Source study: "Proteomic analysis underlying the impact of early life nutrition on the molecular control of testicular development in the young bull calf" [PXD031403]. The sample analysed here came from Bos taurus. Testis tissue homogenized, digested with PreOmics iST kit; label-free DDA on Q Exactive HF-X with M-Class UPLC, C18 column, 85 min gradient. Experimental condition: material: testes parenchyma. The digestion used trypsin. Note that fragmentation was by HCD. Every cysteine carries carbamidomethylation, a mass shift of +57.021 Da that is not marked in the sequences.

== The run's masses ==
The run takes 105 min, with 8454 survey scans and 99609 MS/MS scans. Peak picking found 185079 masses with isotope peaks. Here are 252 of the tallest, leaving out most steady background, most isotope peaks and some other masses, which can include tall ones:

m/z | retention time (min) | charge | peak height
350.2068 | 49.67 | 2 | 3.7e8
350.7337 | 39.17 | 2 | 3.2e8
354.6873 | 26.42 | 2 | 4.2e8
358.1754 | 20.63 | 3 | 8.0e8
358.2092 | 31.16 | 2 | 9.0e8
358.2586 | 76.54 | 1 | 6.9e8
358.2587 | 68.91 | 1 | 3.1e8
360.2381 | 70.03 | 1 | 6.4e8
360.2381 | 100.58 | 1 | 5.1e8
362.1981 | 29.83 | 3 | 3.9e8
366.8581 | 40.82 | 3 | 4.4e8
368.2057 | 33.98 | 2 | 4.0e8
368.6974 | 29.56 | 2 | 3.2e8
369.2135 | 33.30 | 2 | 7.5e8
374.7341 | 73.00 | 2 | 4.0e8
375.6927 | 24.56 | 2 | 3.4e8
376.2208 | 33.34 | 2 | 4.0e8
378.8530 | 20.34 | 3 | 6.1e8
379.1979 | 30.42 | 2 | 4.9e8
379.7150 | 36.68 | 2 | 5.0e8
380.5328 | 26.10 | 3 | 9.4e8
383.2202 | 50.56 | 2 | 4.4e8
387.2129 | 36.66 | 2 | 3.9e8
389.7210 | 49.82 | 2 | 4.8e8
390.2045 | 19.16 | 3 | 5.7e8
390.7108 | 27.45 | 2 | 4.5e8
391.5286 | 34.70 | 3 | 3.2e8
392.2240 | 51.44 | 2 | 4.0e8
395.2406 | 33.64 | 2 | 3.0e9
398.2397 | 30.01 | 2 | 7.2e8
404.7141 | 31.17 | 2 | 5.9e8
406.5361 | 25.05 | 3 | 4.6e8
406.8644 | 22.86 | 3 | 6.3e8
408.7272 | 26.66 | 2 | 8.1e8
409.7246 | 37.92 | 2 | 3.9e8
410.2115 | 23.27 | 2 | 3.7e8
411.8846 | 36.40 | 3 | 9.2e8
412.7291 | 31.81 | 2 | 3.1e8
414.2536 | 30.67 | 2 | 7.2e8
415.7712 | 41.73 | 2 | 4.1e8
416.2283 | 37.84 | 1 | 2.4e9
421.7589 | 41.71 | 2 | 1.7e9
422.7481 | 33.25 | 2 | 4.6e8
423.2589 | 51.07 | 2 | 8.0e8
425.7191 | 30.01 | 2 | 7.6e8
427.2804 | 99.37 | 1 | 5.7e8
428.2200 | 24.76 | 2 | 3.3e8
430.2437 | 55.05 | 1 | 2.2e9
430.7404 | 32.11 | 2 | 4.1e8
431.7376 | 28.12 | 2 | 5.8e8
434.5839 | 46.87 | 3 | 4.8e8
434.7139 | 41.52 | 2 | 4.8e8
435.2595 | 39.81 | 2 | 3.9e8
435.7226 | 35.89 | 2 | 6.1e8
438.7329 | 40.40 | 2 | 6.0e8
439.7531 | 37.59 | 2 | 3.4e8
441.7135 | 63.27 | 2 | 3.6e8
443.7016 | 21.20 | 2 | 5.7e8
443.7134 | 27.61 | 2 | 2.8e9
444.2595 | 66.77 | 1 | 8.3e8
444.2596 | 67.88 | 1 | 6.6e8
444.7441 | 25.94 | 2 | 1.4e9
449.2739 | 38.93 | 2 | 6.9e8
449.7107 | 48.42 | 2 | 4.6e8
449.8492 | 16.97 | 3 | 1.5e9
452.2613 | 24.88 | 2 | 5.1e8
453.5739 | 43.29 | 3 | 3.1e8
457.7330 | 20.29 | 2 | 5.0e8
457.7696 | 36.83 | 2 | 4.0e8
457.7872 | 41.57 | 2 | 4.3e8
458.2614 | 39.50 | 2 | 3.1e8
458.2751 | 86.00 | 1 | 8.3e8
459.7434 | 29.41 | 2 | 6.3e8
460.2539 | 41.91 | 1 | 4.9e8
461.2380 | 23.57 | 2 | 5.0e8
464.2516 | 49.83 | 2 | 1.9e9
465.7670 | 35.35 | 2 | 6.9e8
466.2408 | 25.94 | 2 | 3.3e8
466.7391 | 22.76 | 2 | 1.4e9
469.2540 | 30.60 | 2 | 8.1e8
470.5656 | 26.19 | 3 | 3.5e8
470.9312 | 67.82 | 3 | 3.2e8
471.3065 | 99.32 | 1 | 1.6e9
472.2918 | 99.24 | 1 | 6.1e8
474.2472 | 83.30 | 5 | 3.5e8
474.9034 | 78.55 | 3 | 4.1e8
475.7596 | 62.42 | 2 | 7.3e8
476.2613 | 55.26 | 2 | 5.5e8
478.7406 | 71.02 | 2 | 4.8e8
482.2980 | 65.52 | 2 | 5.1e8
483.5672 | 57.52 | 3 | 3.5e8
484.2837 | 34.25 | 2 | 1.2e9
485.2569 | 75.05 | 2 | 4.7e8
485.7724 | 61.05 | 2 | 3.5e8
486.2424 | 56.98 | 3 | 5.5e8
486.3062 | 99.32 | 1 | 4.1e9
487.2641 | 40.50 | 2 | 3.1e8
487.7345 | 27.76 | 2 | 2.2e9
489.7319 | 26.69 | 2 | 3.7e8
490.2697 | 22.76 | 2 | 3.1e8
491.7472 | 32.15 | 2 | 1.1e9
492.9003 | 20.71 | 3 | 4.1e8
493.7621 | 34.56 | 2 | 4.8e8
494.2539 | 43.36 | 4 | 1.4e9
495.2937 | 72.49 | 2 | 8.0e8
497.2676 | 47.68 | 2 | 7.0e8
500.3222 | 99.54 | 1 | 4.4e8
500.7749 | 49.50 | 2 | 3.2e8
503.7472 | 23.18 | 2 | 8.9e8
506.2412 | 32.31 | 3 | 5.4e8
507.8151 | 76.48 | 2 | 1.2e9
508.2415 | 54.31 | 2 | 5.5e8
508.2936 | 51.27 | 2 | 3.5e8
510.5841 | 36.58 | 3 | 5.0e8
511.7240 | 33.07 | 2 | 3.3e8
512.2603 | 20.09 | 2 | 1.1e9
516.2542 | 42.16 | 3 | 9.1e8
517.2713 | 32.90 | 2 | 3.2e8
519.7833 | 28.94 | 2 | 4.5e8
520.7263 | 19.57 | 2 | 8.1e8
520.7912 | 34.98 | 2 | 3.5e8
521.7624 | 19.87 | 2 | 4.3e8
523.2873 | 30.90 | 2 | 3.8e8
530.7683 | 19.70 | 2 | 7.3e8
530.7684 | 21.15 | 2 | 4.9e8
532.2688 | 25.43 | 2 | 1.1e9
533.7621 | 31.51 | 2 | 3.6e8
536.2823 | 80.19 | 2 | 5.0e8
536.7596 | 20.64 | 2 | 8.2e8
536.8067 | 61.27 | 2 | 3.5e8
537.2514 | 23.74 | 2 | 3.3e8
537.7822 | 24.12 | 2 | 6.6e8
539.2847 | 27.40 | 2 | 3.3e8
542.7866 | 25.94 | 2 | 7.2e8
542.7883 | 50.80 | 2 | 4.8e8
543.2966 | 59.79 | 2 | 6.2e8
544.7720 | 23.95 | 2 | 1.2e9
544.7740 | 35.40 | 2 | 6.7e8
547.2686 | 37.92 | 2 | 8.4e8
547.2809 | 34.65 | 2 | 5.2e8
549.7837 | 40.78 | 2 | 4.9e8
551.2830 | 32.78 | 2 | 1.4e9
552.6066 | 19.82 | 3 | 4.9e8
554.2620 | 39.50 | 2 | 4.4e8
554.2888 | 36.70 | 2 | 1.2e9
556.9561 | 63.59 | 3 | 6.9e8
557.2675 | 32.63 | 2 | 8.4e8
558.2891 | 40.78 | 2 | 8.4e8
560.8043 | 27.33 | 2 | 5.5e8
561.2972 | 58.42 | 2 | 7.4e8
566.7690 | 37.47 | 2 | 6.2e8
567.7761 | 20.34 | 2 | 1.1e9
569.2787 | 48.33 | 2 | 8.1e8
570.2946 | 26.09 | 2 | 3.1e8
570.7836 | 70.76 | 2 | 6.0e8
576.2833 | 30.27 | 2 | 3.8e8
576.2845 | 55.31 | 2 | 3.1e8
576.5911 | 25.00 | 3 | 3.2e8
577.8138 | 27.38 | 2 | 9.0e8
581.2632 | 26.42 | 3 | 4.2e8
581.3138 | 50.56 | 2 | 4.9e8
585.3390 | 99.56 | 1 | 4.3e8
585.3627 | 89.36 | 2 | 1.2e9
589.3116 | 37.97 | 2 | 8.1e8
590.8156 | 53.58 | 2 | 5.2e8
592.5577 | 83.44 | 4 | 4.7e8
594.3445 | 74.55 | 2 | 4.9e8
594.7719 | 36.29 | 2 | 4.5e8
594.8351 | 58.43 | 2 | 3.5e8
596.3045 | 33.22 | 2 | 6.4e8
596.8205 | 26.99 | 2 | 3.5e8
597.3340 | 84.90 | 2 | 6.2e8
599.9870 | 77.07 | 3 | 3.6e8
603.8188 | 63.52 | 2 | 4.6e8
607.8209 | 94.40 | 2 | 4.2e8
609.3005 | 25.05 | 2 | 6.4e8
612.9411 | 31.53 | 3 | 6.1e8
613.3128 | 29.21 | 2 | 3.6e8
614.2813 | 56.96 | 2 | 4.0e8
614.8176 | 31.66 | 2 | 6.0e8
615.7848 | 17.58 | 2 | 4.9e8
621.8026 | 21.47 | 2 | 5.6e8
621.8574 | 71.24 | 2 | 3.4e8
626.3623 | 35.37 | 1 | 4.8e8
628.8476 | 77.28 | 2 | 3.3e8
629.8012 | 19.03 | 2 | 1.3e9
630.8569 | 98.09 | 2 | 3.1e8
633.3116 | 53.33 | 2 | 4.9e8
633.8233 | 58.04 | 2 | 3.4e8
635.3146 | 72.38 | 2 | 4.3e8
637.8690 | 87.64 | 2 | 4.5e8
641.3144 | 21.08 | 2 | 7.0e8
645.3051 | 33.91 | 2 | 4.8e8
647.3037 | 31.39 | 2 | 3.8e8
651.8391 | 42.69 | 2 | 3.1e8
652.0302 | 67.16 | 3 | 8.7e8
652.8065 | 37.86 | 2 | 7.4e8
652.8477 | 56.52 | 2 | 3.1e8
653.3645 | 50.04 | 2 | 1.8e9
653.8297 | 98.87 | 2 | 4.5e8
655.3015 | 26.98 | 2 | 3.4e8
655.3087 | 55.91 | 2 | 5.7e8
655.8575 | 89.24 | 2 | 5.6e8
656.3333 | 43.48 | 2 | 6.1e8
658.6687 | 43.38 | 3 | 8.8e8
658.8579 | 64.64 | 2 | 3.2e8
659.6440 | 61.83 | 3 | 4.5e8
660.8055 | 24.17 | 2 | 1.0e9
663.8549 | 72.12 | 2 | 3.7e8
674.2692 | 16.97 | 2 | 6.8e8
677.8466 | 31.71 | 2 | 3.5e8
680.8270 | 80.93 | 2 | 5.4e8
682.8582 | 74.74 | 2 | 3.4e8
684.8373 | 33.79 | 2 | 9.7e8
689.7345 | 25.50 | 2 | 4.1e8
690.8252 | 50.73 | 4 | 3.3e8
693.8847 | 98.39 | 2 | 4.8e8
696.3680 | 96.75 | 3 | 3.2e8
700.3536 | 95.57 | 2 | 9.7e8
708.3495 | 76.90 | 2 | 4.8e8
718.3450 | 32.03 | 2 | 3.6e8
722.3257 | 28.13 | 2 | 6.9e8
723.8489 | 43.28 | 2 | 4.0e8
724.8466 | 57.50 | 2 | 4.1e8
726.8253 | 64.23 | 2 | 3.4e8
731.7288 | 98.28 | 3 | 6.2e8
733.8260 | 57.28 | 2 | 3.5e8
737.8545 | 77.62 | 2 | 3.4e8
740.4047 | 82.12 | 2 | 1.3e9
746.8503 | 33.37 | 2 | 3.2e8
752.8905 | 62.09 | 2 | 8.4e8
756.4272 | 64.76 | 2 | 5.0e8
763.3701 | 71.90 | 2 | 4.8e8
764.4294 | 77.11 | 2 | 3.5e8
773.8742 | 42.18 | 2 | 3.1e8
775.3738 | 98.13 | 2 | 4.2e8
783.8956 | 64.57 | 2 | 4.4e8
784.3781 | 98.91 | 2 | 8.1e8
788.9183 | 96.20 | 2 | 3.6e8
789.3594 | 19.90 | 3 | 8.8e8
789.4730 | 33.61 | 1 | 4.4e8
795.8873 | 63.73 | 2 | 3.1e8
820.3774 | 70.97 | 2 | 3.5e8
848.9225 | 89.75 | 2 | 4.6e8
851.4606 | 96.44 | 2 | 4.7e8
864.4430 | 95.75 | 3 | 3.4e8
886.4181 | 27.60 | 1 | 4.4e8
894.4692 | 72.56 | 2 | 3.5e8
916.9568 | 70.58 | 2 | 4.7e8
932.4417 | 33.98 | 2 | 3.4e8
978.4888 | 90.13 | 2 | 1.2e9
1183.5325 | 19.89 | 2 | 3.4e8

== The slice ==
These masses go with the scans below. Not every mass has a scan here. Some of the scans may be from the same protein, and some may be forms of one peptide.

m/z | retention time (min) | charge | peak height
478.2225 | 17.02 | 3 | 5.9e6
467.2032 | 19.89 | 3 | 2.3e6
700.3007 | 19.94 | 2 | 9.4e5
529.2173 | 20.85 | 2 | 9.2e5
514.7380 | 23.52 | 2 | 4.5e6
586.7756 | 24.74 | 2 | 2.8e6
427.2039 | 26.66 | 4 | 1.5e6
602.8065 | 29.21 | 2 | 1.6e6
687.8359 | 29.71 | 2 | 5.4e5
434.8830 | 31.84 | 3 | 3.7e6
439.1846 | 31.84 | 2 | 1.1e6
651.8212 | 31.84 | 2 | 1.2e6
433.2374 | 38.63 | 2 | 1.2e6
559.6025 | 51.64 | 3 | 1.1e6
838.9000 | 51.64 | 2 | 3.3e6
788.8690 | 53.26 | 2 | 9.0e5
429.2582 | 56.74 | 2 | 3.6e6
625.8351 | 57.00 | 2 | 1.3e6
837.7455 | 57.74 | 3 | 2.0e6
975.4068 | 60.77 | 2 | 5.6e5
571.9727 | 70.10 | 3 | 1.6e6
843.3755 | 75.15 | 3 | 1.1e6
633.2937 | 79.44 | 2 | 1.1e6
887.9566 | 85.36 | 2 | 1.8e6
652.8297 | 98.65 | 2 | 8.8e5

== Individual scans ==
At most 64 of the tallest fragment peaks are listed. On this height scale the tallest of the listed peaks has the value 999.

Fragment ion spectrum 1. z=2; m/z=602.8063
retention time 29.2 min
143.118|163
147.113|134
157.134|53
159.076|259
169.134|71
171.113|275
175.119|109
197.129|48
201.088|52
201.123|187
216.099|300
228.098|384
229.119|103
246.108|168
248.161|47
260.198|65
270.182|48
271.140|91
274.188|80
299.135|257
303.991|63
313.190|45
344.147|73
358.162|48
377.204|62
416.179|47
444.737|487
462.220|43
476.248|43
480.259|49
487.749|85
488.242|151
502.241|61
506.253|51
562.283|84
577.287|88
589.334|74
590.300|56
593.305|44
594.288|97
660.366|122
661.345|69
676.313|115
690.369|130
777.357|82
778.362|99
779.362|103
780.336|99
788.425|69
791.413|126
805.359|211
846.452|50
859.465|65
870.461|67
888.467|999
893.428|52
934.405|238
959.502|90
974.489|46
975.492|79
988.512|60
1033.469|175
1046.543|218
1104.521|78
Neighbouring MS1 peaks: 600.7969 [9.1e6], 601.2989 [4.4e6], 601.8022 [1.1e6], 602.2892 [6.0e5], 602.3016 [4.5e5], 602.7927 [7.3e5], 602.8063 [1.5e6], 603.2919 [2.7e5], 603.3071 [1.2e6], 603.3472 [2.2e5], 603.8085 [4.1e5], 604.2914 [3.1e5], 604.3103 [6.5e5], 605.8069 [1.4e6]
Best match: SASAPTLAETEK
Chance of being right: 0.99
From: a variant or close relative of PPFIA binding protein 1 (PPFIBP1, F1MQQ8)
Annotation: {"147.113": "y1", "159.076": "b2", "201.088": "internal AE", "228.098": "b3-H2O", "246.108": "b3", "299.135": "b4-H2O", "377.204": "y3", "444.737": "y8(2+)", "480.259": "y9(2+)", "488.242": "y4-H2O", "506.253": "y4", "577.287": "y5", "594.288": "parent-NH3(2+)", "690.369": "y6", "791.413": "y7", "870.461": "y8-H2O", "888.467": "y8", "959.502": "y9", "1046.543": "y10"}
Looks chimeric with: VAVEEVDEEGK (2+, m/z 602.29): b2 171.113, b3 270.182, y4 462.220, y6 676.313, y7 805.359, y8 934.405, y9 1033.469

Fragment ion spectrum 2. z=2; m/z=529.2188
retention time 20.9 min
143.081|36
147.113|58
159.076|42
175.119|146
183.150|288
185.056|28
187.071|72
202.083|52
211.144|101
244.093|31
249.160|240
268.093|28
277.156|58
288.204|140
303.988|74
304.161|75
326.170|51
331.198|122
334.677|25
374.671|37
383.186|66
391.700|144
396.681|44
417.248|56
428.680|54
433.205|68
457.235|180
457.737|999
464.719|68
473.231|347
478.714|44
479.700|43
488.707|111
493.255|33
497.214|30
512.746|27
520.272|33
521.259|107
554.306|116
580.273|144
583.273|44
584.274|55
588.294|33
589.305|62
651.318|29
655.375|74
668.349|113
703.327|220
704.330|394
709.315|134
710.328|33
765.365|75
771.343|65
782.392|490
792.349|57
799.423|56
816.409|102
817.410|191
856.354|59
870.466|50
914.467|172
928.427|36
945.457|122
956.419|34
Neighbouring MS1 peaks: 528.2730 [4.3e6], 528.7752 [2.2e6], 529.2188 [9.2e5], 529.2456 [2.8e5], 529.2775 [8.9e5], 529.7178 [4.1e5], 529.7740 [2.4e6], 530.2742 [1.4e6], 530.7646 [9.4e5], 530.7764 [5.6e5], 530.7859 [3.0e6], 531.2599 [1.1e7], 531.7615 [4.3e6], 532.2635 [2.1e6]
Best match: SNM[Oxidation]EFEER
Chance of being right: 0.90
From: High mobility group protein 20A (HMG20A, Q0VCL5)
Annotation: {"175.119": "y1", "185.056": "b2-NH3", "202.083": "b2", "304.161": "y2", "396.681": "y6-CH4SO(2+)", "428.680": "y6(2+)", "433.205": "y3", "497.214": "parent-CH4SO(2+)", "580.273": "y4", "709.315": "y5", "792.349": "y6-CH4SO", "856.354": "y6"}

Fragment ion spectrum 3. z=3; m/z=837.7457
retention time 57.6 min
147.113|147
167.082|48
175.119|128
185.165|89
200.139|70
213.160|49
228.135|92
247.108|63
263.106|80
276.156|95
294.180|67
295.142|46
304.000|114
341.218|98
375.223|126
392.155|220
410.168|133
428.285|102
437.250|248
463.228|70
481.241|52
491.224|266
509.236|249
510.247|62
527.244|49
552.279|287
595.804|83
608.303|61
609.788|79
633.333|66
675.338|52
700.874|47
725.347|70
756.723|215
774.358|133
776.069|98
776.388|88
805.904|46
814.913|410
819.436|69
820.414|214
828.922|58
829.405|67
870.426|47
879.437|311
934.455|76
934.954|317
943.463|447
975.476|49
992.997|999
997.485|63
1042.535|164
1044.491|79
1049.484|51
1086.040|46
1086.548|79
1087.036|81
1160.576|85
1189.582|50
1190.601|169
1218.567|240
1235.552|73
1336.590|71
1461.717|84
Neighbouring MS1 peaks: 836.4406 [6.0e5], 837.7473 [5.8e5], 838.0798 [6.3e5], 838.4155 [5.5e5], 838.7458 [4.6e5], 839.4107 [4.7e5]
Best match: EGGPSVVQEPELEGSRQELDVEK
Chance of being right: 0.99
From: P antigen family, member 4 (Prostate associated) (PAGE4, A2VDY9)
Annotation: {"147.113": "y1", "200.139": "internal VQ-CO", "228.135": "internal VQ", "276.156": "y2", "375.223": "y3", "410.168": "b5-H2O", "509.236": "b6-H2O", "527.244": "b6", "552.279": "y9(2+)", "608.303": "b7-H2O", "756.723": "y20(3+)", "805.904": "y14-H2O(2+)", "814.913": "y14(2+)", "870.426": "y15-H2O(2+)", "879.437": "y15(2+)", "934.455": "y16-H2O(2+)", "934.954": "y16-NH3(2+)", "943.463": "y16(2+)", "992.997": "y17(2+)", "1042.535": "y18(2+)", "1086.040": "y19(2+)", "1086.548": "y9-NH3", "1160.576": "y10"}

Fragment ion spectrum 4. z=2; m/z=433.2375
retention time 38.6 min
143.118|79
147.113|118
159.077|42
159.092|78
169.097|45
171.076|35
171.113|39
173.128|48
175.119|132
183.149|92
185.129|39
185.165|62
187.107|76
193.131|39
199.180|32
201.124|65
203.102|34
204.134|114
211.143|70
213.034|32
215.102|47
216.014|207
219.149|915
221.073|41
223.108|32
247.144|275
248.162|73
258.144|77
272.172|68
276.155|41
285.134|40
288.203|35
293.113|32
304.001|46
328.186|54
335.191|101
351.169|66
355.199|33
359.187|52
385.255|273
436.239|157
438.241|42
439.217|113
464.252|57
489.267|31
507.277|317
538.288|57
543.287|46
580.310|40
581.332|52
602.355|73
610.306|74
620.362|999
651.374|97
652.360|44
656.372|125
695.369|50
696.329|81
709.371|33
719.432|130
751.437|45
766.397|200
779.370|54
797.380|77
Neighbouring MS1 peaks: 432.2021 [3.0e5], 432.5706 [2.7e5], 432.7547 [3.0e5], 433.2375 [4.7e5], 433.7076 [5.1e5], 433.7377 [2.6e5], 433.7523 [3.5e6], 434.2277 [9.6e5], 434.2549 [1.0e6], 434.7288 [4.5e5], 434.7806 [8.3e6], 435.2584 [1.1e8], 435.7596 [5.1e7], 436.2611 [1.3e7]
Best match: VDLVYEK
Chance of being right: 0.90
From: Integrin alpha-L (ITGAL, P61625)
Annotation: {"147.113": "y1", "187.107": "a2", "215.102": "b2", "258.144": "y2-H2O", "276.155": "y2", "328.186": "b3", "439.217": "y3", "538.288": "y4", "651.374": "y5", "766.397": "y6"}
Looks chimeric with: FVIATSTK (2+, m/z 433.75): b2 247.144, y2 248.162, y3 335.191, y4 436.239, y5 507.277, y6 620.362, y7 719.432

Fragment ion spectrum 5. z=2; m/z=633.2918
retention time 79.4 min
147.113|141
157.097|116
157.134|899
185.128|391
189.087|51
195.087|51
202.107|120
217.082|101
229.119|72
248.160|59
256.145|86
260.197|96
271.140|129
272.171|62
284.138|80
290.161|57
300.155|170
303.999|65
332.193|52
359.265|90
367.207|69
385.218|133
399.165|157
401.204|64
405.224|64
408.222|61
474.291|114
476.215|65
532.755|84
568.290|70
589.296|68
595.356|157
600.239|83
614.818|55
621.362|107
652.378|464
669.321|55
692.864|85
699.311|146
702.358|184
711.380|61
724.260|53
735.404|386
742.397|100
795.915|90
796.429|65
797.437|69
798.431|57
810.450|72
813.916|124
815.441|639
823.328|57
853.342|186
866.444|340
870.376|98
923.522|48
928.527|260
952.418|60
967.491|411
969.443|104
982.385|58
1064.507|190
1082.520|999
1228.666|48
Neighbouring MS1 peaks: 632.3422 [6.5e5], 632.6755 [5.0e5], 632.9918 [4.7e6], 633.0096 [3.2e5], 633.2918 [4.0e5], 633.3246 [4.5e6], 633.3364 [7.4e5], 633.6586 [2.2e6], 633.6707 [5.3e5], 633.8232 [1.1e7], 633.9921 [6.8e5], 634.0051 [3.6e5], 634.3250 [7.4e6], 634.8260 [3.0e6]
Best match: GLLEMMEADEK
Chance of being right: 0.90
From: PPFIA binding protein 1 (PPFIBP1, F1MQQ8)
Annotation: {"147.113": "y1", "853.342": "y7", "982.385": "y8"}
Looks chimeric with: VGNPWDSNVLYGPLHTK (3+, m/z 632.99): b2 157.097, y2 248.160, b3 271.140, y3 385.218, y5 595.356, y6 652.378, y7 815.441, b8 870.376, y8 928.527, b9 969.443, b10 1082.520, y11 1228.666

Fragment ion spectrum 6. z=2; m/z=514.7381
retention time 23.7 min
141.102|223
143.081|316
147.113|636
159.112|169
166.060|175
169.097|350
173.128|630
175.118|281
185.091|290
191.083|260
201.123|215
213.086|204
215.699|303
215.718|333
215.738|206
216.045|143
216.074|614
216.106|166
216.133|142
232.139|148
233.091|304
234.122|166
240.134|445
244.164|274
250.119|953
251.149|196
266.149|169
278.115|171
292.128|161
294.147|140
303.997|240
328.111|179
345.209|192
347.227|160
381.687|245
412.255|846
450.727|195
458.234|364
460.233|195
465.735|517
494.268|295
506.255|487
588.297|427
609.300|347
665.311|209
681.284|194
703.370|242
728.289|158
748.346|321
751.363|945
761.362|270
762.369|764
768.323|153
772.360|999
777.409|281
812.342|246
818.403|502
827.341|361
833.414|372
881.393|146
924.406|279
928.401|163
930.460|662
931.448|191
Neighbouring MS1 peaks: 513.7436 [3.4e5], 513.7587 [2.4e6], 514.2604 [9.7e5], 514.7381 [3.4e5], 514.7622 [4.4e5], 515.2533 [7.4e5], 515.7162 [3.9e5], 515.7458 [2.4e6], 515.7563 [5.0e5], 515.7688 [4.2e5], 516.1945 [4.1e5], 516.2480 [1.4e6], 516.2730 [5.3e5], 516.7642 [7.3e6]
Best match: NYYQDTPK
Chance of being right: 0.99
From: Nucleolar protein 16 (NOP16, Q5E996)
Annotation: {"147.113": "y1", "244.164": "y2", "250.119": "a2", "278.115": "b2", "345.209": "y3", "460.233": "y4", "588.297": "y5", "751.363": "y6"}

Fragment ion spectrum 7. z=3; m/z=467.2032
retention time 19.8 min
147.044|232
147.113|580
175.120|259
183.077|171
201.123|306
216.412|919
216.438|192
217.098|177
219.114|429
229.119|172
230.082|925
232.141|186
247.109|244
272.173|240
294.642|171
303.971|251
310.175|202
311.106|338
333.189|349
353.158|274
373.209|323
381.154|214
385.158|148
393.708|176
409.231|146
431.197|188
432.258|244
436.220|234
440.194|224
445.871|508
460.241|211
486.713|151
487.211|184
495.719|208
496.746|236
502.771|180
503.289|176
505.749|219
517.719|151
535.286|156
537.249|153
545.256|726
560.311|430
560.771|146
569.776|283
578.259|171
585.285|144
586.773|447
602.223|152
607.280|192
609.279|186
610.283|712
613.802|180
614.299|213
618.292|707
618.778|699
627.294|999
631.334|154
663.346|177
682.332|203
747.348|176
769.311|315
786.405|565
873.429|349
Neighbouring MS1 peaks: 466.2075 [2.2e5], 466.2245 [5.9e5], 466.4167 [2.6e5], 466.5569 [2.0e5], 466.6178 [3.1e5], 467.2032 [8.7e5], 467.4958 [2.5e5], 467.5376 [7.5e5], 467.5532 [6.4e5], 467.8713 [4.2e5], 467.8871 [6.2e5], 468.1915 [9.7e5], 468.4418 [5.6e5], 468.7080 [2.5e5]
Best match: YM[Oxidation]VENHGENYK
Chance of being right: 0.99
From: Nucleolar protein 16 (NOP16, Q5E996)
Annotation: {"147.113": "y1", "247.109": "b2-CH4SO", "310.175": "y2", "311.106": "b2", "381.154": "internal ENH", "431.197": "y7(2+)", "445.871": "parent-CH4SO(3+)", "486.713": "y8-H2O(2+)", "487.211": "y8-NH3(2+)", "495.719": "y8(2+)", "545.256": "y9(2+)", "586.773": "y10-CH4SO(2+)", "610.283": "y5", "618.778": "y10(2+)", "747.348": "y6"}

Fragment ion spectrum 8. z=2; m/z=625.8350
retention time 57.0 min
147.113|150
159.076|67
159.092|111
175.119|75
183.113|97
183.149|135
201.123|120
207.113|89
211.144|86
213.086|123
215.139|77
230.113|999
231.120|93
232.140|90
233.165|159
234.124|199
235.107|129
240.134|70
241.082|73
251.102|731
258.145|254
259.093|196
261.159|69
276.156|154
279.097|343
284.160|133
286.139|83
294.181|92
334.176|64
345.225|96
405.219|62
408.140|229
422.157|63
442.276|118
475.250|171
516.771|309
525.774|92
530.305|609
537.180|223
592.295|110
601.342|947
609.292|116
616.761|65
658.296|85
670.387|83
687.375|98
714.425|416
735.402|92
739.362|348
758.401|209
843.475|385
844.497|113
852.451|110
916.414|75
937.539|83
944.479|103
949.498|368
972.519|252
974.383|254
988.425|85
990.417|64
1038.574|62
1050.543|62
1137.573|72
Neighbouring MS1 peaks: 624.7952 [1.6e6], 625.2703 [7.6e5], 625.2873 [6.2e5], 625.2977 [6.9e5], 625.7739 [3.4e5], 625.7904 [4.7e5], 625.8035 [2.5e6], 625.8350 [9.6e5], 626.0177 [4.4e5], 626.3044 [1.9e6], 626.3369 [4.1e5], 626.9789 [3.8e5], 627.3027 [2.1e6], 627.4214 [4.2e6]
Best match: ISTPIFSTQEK
Chance of being right: 0.99
From: Transcription activation suppressor (TASOR, A0AAA9S166)
Annotation: {"147.113": "y1", "183.113": "b2-H2O", "201.123": "b2", "258.145": "y2-H2O", "276.156": "y2", "284.160": "b3-H2O", "286.139": "internal STP", "475.250": "y8(2+)", "516.771": "y9-H2O(2+)", "525.774": "y9(2+)", "592.295": "y5", "739.362": "y6", "852.451": "y7", "949.498": "y8", "1050.543": "y9", "1137.573": "y10"}
Looks chimeric with: DYEEIAGQLGR (2+, m/z 625.80): y1 175.119, y2 232.140, b2 279.097, y3 345.225, b3 408.140, y5 530.305, b4 537.180, y6 601.342, y7 714.425

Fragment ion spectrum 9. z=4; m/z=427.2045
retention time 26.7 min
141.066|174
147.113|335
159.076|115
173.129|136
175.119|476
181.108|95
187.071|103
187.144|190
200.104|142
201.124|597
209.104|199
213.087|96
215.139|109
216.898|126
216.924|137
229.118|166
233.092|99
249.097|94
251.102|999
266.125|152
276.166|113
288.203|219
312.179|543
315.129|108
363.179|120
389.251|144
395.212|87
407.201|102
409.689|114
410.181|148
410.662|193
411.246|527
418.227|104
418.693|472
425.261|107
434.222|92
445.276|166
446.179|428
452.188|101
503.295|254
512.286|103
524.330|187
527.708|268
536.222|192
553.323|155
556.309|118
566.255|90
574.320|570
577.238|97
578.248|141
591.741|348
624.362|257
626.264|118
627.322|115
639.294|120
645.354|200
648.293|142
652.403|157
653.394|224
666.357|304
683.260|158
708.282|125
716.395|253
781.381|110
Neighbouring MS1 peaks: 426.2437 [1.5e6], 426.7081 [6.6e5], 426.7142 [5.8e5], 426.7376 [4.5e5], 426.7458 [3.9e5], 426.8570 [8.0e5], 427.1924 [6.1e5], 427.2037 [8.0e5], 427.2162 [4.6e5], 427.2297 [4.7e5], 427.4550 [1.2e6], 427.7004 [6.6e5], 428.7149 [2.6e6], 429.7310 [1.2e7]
Best match: HQADACHAYQIVHR
Chance of being right: 0.99
From: Legumain (LGMN, Q95M12)
Annotation: {"175.119": "y1", "249.097": "b2-NH3", "266.125": "b2", "312.179": "y2", "315.129": "internal QAD", "410.662": "b7(2+)", "411.246": "y3", "446.179": "b8(2+)", "452.188": "b4", "524.330": "y4", "527.708": "b9(2+)", "591.741": "b10(2+)", "683.260": "b6"}

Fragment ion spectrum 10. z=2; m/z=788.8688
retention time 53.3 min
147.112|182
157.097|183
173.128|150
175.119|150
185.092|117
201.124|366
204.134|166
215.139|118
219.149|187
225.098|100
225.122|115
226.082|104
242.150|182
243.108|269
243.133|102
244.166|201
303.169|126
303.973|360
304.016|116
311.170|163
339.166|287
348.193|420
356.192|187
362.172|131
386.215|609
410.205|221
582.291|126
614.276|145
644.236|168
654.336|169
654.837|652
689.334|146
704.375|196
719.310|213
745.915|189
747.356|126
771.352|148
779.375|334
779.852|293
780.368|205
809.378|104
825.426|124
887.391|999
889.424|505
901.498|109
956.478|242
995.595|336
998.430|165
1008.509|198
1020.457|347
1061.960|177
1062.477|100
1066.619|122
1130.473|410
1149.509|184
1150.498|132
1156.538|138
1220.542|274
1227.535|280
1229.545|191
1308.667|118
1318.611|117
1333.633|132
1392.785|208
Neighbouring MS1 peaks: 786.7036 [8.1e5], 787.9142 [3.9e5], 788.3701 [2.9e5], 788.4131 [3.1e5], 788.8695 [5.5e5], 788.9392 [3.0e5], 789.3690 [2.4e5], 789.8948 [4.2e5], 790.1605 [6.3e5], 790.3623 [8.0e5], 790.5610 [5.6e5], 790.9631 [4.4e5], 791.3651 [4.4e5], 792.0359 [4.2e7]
Best match: QNLAEMGLAM[Oxidation]DPNR via the M+1 peak
Chance of being right: 0.99
From: Nucleolar protein 16 (NOP16, Q5E996)
Annotation: {"175.119": "y1", "225.098": "b2-H2O", "226.082": "b2-NH3", "242.150": "internal GLA", "243.108": "b2", "339.166": "b3-NH3", "356.192": "b3", "386.215": "y3", "410.205": "b4-NH3", "719.310": "y6", "779.375": "parent-H2O(2+)", "779.852": "parent-NH3(2+)", "825.426": "y8-CH4SO", "889.424": "y8", "1020.457": "y9", "1149.509": "y10", "1156.538": "y11-CH4SO", "1220.542": "y11", "1333.633": "y12"}

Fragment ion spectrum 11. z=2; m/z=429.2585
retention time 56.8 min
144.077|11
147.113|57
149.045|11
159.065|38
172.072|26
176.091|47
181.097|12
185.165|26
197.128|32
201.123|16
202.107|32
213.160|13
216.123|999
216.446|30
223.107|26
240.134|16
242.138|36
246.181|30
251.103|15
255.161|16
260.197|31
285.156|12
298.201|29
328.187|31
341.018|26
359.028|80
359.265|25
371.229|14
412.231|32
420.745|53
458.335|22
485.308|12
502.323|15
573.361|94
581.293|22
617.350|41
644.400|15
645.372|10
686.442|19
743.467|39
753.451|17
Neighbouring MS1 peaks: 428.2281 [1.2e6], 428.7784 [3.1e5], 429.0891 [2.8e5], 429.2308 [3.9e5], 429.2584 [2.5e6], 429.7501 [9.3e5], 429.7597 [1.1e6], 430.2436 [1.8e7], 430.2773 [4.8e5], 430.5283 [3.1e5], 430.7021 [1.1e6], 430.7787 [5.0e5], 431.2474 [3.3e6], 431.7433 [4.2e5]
Best match: NGLDVLVK
Chance of being right: 0.99
From: Mitochondrial 2-oxoglutarate/malate carrier protein (SLC25A11, P22292)
Annotation: {"144.077": "a2", "147.113": "y1", "172.072": "b2", "246.181": "y2", "285.156": "b3", "359.265": "y3", "420.745": "parent-NH3(2+)", "458.335": "y4", "573.361": "y5", "686.442": "y6", "743.467": "y7"}

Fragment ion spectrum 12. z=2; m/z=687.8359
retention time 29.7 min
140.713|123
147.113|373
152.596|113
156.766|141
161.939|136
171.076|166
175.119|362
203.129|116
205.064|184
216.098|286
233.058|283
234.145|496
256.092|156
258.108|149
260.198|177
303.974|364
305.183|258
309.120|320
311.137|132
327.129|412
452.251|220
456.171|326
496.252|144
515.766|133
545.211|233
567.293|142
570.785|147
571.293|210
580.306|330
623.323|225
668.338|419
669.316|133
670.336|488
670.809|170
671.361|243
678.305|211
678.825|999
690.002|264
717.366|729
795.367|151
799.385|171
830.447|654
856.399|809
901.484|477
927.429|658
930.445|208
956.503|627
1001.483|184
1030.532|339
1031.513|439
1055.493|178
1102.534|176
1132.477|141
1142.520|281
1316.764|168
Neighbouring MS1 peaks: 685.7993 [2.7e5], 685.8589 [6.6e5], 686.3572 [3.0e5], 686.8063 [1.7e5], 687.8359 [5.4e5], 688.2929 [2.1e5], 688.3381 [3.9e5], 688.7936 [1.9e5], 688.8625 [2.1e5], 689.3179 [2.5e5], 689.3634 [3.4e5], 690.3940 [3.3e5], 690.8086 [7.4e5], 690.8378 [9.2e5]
Best match: ESQEALHQFASK
Chance of being right: 0.99
From: Integrin alpha-L (ITGAL, P61625)
Annotation: {"147.113": "y1", "216.098": "internal SQ", "234.145": "y2", "258.108": "internal QE", "305.183": "y3", "327.129": "b3-H2O", "452.251": "y4", "456.171": "b4-H2O", "515.766": "y9(2+)", "545.211": "b5", "570.785": "y10-H2O(2+)", "571.293": "y10-NH3(2+)", "580.306": "y5", "623.323": "y11(2+)", "678.825": "parent-H2O(2+)", "717.366": "y6", "795.367": "b7", "830.447": "y7", "901.484": "y8", "1030.532": "y9"}

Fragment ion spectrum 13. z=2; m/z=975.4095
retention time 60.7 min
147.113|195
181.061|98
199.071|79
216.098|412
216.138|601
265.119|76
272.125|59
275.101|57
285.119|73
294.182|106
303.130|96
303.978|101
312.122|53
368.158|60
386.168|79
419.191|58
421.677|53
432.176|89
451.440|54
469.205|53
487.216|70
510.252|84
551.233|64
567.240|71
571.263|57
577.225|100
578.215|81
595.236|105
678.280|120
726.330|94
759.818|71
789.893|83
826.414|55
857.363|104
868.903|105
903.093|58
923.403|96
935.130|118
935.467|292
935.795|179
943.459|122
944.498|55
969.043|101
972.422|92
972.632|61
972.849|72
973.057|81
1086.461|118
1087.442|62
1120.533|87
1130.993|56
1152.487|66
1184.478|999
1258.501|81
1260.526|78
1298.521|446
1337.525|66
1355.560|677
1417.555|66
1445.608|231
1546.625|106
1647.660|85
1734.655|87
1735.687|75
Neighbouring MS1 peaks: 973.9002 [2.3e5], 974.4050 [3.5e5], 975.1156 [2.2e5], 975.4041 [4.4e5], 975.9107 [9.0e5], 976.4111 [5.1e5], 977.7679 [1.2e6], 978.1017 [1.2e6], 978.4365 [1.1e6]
Best match: SQSTTFNPDDMSESEFK
Chance of being right: 0.99
From: PPFIA binding protein 1 (PPFIBP1, F1MQQ8)
Annotation: {"147.113": "y1", "199.071": "b2-NH3", "216.098": "b2", "285.119": "b3-H2O", "294.182": "y2", "303.130": "b3", "386.168": "b4-H2O", "487.216": "b5-H2O", "510.252": "y4", "726.330": "y6", "857.363": "y7", "1087.442": "y9", "1184.478": "y10", "1298.521": "y11", "1445.608": "y12", "1546.625": "y13", "1647.660": "y14"}

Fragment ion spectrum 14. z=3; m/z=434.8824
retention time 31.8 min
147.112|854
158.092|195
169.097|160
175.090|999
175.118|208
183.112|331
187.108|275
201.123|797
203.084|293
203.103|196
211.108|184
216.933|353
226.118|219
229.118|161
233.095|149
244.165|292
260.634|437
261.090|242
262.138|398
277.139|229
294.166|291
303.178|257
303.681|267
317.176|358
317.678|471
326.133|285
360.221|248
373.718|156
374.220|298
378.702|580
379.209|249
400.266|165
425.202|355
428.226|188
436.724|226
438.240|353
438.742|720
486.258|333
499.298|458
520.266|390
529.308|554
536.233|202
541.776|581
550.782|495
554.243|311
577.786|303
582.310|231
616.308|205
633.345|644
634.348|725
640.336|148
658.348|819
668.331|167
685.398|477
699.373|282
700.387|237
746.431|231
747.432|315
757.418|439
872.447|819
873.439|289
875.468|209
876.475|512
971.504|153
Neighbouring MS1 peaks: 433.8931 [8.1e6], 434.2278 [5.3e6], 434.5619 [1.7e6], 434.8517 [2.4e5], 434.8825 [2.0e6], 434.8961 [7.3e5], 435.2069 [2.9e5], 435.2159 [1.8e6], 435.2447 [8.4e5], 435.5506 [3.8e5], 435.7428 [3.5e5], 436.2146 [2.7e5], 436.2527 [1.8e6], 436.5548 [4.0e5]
Best match: AMEVDVEERPK
Chance of being right: 0.99
From: Nucleolar protein 16 (NOP16, Q5E996)
Annotation: {"147.112": "y1", "175.090": "a2", "203.084": "b2", "244.165": "y2", "379.209": "y6(2+)", "400.266": "y3", "436.724": "y7(2+)", "486.258": "y8(2+)", "529.308": "y4", "541.776": "y9-H2O(2+)", "550.782": "y9(2+)", "616.308": "y10(2+)", "640.336": "y5-H2O", "658.348": "y5", "757.418": "y6", "872.447": "y7", "971.504": "y8"}
Looks chimeric with: HRPELIEYDK (3+, m/z 433.89): y2 262.138, b2 294.166, y3 425.202, y4 554.243, b5 633.345, b6 746.431, b7 875.468

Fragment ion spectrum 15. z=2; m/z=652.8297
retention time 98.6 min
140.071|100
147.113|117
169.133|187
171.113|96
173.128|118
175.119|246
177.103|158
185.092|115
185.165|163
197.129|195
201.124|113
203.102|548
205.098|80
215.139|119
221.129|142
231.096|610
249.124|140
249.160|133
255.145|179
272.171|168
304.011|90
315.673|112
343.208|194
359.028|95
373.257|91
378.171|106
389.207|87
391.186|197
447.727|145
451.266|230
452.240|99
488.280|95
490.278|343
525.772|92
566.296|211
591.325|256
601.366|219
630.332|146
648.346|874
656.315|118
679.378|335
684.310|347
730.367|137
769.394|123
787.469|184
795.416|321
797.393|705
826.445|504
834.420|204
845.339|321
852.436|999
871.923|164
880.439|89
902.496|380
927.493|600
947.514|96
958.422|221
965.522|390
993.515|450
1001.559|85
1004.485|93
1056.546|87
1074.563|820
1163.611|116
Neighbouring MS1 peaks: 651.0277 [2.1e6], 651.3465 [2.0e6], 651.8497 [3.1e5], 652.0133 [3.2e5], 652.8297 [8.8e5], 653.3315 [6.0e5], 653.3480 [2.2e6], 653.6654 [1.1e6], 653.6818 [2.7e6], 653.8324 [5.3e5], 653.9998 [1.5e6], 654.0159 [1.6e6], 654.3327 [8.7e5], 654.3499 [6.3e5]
Best match: TEFTFLDYIR
Chance of being right: 0.99
From: Integrin alpha-L (ITGAL, P61625)
Annotation: {"175.119": "y1", "203.102": "a2", "231.096": "b2", "451.266": "y3", "566.296": "y4", "679.378": "y5", "826.445": "y6", "927.493": "y7", "1056.546": "y8-H2O", "1074.563": "y8"}
Looks chimeric with: LNDGHFIPVLGFGTFAPR (3+, m/z 653.35): y2 272.171, y3 343.208, y4 490.278, y5 591.325, y6 648.346, b6 684.310, y7 795.416, b7 797.393, y8 852.436, y9 965.522, b9 993.515

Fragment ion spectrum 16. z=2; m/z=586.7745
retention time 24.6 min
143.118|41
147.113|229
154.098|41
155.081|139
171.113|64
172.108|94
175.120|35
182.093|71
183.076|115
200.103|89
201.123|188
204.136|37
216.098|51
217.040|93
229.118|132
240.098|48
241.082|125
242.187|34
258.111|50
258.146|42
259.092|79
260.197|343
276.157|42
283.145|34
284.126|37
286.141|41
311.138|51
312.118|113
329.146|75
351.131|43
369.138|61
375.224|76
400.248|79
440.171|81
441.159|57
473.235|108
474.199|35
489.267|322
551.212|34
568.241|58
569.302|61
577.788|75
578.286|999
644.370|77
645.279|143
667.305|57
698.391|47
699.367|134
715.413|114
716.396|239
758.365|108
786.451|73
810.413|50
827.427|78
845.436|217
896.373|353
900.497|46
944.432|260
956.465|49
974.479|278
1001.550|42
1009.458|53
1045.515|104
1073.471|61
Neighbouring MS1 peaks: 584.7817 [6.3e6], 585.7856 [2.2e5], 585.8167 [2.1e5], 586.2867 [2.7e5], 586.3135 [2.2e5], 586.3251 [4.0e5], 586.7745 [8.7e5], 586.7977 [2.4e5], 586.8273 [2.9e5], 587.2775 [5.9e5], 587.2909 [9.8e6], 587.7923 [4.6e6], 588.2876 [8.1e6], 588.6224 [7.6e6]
Best match: VEGELGDGPDGK
Chance of being right: 0.99
From: P antigen family, member 4 (Prostate associated) (PAGE4, A2VDY9)
Annotation: {"147.113": "y1", "201.123": "a2", "204.136": "y2", "229.118": "b2", "258.146": "a3", "286.141": "b3", "473.235": "y5", "645.279": "y7", "758.365": "y8", "944.432": "y10", "1073.471": "y11"}

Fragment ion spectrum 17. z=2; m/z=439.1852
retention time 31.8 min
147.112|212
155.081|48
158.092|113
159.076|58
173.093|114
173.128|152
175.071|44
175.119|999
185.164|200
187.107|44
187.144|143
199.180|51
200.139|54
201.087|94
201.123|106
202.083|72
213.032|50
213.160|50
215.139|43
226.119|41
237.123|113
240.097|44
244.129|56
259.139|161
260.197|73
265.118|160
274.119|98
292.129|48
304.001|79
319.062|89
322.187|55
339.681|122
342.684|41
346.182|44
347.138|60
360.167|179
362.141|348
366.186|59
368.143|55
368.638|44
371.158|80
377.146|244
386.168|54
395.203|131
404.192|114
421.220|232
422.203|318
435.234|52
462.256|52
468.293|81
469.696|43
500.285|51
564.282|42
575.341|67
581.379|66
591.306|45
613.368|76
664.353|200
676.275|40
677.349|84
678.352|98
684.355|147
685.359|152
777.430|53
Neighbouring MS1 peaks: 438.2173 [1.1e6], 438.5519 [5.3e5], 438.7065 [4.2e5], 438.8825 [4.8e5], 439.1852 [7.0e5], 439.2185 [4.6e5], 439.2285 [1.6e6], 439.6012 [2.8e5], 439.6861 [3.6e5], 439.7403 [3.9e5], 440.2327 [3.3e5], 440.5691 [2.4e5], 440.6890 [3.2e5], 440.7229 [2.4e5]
Best match: none found

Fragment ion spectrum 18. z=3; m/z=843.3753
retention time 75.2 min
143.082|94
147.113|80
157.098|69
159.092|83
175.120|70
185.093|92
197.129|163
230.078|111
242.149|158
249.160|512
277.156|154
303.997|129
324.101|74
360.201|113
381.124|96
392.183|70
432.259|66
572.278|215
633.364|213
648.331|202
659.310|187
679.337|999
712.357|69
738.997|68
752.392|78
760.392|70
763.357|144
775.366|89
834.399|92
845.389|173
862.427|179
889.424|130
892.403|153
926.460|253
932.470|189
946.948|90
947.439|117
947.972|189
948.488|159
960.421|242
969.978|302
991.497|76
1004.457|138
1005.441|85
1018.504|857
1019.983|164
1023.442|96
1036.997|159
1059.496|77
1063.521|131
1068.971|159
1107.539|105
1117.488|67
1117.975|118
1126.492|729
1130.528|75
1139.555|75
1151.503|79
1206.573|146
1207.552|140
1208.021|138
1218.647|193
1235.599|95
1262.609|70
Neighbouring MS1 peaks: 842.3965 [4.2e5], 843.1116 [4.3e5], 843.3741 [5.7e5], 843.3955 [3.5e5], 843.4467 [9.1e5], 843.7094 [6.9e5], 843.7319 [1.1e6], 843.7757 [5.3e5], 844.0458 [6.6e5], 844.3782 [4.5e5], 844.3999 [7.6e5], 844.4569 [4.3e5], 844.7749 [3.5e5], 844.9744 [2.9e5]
Best match: LYDEDDLDRLEQMEDSEGTVR
Chance of being right: 0.99
From: PPFIA binding protein 1 (PPFIBP1, F1MQQ8)
Annotation: {"175.120": "y1", "249.160": "a2", "277.156": "b2", "392.183": "b3", "432.259": "y4", "648.331": "y6", "763.357": "y7", "775.366": "y13(2+)", "889.424": "y15(2+)", "892.403": "y8", "946.948": "y16(2+)", "1004.457": "y17(2+)", "1005.441": "y9-H2O", "1023.442": "y9", "1068.971": "y18(2+)", "1117.488": "b9-H2O", "1117.975": "y19-NH3(2+)", "1126.492": "y19(2+)", "1151.503": "y10", "1208.021": "y20(2+)"}
Looks chimeric with: LSTDLPGHADEVYAVDWSPDGQR (3+, m/z 843.40): y3 360.201, y5 572.278, y6 659.310, y7 845.389, y8 960.421, y9 1059.496, y10 1130.528, b12 1235.599

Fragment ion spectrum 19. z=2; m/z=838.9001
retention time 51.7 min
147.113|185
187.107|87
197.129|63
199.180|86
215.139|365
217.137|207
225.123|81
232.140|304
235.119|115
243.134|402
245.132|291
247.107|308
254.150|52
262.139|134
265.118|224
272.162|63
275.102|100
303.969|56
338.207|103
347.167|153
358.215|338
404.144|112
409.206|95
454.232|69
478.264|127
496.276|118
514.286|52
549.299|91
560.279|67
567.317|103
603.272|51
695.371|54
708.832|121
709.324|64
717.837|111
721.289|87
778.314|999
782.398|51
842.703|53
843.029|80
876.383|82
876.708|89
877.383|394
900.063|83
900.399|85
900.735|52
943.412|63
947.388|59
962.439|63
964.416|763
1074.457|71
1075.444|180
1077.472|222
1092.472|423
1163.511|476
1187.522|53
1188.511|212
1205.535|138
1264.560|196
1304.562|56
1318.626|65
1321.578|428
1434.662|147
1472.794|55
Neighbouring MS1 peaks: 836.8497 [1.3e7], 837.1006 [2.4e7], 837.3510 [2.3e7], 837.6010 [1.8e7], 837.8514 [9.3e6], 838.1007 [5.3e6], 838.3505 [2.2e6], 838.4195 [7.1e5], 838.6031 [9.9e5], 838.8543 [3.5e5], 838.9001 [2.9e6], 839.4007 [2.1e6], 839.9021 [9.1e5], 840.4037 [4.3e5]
Best match: EILGTAQSVGCN[Deamidated]VDGR
Chance of being right: 0.90
From: Large ribosomal subunit protein uL11 (RPL12, P61284)
Annotation: {"187.107": "internal SV", "215.139": "a2", "225.123": "b2-H2O", "232.140": "y2", "243.134": "b2", "254.150": "internal LGT-H2O", "272.162": "internal LGT", "338.207": "b3-H2O", "347.167": "y3", "496.276": "b5-H2O", "514.286": "b5", "567.317": "b6-H2O", "695.371": "b7-H2O", "708.832": "y14-H2O(2+)", "709.324": "y14-NH3(2+)", "717.837": "y14(2+)", "721.289": "y6", "778.314": "y7", "782.398": "b8-H2O", "877.383": "y8", "947.388": "y9-NH3", "964.416": "y9", "1074.457": "y10-H2O", "1075.444": "y10-NH3", "1092.472": "y10", "1163.511": "y11", "1264.560": "y12", "1304.562": "y13-NH3", "1321.578": "y13", "1434.662": "y14"}

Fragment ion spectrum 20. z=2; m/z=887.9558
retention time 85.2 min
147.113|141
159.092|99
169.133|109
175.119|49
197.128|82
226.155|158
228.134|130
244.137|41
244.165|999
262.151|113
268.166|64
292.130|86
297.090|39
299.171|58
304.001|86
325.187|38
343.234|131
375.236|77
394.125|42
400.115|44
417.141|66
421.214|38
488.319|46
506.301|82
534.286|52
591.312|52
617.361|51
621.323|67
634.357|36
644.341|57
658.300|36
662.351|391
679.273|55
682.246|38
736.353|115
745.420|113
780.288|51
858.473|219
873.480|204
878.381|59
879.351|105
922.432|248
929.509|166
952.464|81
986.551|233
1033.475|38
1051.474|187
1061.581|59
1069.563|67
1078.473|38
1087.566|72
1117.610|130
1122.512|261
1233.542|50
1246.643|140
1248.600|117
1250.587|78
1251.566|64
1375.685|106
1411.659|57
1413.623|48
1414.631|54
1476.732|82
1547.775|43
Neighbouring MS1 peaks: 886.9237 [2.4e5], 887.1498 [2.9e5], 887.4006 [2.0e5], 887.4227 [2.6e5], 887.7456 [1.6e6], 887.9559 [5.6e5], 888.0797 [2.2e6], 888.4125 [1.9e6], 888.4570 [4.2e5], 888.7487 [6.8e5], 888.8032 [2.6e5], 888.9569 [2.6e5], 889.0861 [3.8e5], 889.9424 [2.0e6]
Best match: LNATEEMLQQELLSR
Chance of being right: 0.99
From: PPFIA binding protein 1 (PPFIBP1, F1MQQ8)
Annotation: {"175.119": "y1", "228.134": "b2", "262.151": "y2", "299.171": "b3", "375.236": "y3", "488.319": "y4", "617.361": "y5", "658.300": "b6", "745.420": "y6", "873.480": "y7", "1117.610": "y9", "1246.643": "y10", "1375.685": "y11", "1476.732": "y12", "1547.775": "y13"}

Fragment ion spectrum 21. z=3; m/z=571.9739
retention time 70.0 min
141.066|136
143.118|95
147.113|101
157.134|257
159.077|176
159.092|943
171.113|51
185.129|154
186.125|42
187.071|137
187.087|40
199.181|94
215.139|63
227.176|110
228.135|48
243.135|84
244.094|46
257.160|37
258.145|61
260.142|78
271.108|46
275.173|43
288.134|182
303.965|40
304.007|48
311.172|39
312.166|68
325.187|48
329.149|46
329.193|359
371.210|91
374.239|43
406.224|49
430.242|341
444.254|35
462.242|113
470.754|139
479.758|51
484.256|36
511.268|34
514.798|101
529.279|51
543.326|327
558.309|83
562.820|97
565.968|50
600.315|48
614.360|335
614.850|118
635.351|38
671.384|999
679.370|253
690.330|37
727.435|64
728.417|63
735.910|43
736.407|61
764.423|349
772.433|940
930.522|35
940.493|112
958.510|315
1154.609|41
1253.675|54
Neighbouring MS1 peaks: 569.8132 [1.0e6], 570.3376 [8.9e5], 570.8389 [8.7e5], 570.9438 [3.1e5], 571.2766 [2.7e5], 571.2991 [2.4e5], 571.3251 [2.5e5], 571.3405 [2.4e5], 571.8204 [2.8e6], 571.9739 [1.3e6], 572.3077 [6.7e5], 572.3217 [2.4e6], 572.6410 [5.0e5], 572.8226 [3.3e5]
Best match: GEGIEILDRDIEVQK
Chance of being right: 0.99
From: PPFIA binding protein 1 (PPFIBP1, F1MQQ8)
Annotation: {"147.113": "y1", "159.077": "a2", "187.071": "b2", "244.094": "b3", "257.160": "y2-H2O", "258.145": "y2-NH3", "275.173": "y2", "374.239": "y3", "444.254": "y7(2+)", "558.309": "y9(2+)", "565.968": "parent-H2O(3+)", "614.850": "y10(2+)", "679.370": "y11(2+)", "735.910": "y12(2+)", "736.407": "y12(2+) 13C", "764.423": "y13(2+)"}
Looks chimeric with: ALWTGALTPGR (2+, m/z 571.82): b2 185.129, y3 329.193, b3 371.210, y4 430.242, b5 529.279, y5 543.326, b6 600.315, y6 614.360, y7 671.384, y8 772.433, y9 958.510

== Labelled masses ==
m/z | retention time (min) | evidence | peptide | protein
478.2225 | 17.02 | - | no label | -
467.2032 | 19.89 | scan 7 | YM[Oxidation]VENHGENYK | NOP16
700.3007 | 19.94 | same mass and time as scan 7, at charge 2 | YM[Oxidation]VENHGENYK | NOP16
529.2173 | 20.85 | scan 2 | SNM[Oxidation]EFEER | HMG20A
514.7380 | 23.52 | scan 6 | NYYQDTPK | NOP16
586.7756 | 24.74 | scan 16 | VEGELGDGPDGK | PAGE4
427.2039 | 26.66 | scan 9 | HQADACHAYQIVHR | LGMN
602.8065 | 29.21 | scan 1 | SASAPTLAETEK | a variant or close relative of PPFIBP1
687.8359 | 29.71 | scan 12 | ESQEALHQFASK | ITGAL
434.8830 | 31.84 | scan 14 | AMEVDVEERPK | NOP16
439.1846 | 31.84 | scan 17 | no label | -
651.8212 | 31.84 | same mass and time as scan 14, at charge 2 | AMEVDVEERPK | NOP16
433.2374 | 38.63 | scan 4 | VDLVYEK | ITGAL
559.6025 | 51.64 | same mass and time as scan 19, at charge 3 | EILGTAQSVGCN[Deamidated]VDGR | RPL12
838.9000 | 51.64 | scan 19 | EILGTAQSVGCN[Deamidated]VDGR | RPL12
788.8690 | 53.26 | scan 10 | QNLAEMGLAM[Oxidation]DPNR via the M+1 peak | NOP16
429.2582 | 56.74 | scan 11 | NGLDVLVK | SLC25A11
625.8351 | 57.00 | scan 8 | ISTPIFSTQEK | TASOR
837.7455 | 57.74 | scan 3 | EGGPSVVQEPELEGSRQELDVEK | PAGE4
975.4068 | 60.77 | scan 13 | SQSTTFNPDDMSESEFK | PPFIBP1
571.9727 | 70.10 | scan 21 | GEGIEILDRDIEVQK | PPFIBP1
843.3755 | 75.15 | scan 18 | LYDEDDLDRLEQMEDSEGTVR | PPFIBP1
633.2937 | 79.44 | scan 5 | GLLEMMEADEK | PPFIBP1
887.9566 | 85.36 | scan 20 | LNATEEMLQQELLSR | PPFIBP1
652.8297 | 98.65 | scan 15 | TEFTFLDYIR | ITGAL

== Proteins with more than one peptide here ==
- Scans 1, 5, 13, 18, 20 and 21: 6 peptides of PPFIA binding protein 1 (PPFIBP1, F1MQQ8) or of its close relatives.
- Scans 3 and 16: 2 peptides of P antigen family, member 4 (Prostate associated) (PAGE4, A2VDY9). These scans cover residues 54-88 of its 107 residues.
- Scans 4, 12 and 15: 3 peptides of Integrin alpha-L (ITGAL, P61625). These scans cover residues 201-210, 291-302 and 1077-1083 of its 1165 residues.
- Scans 6, 7, 10 and 14: 4 peptides of Nucleolar protein 16 (NOP16, Q5E996). These scans cover residues 51-64, 75-85, 121-131 and 139-146 of its 178 residues.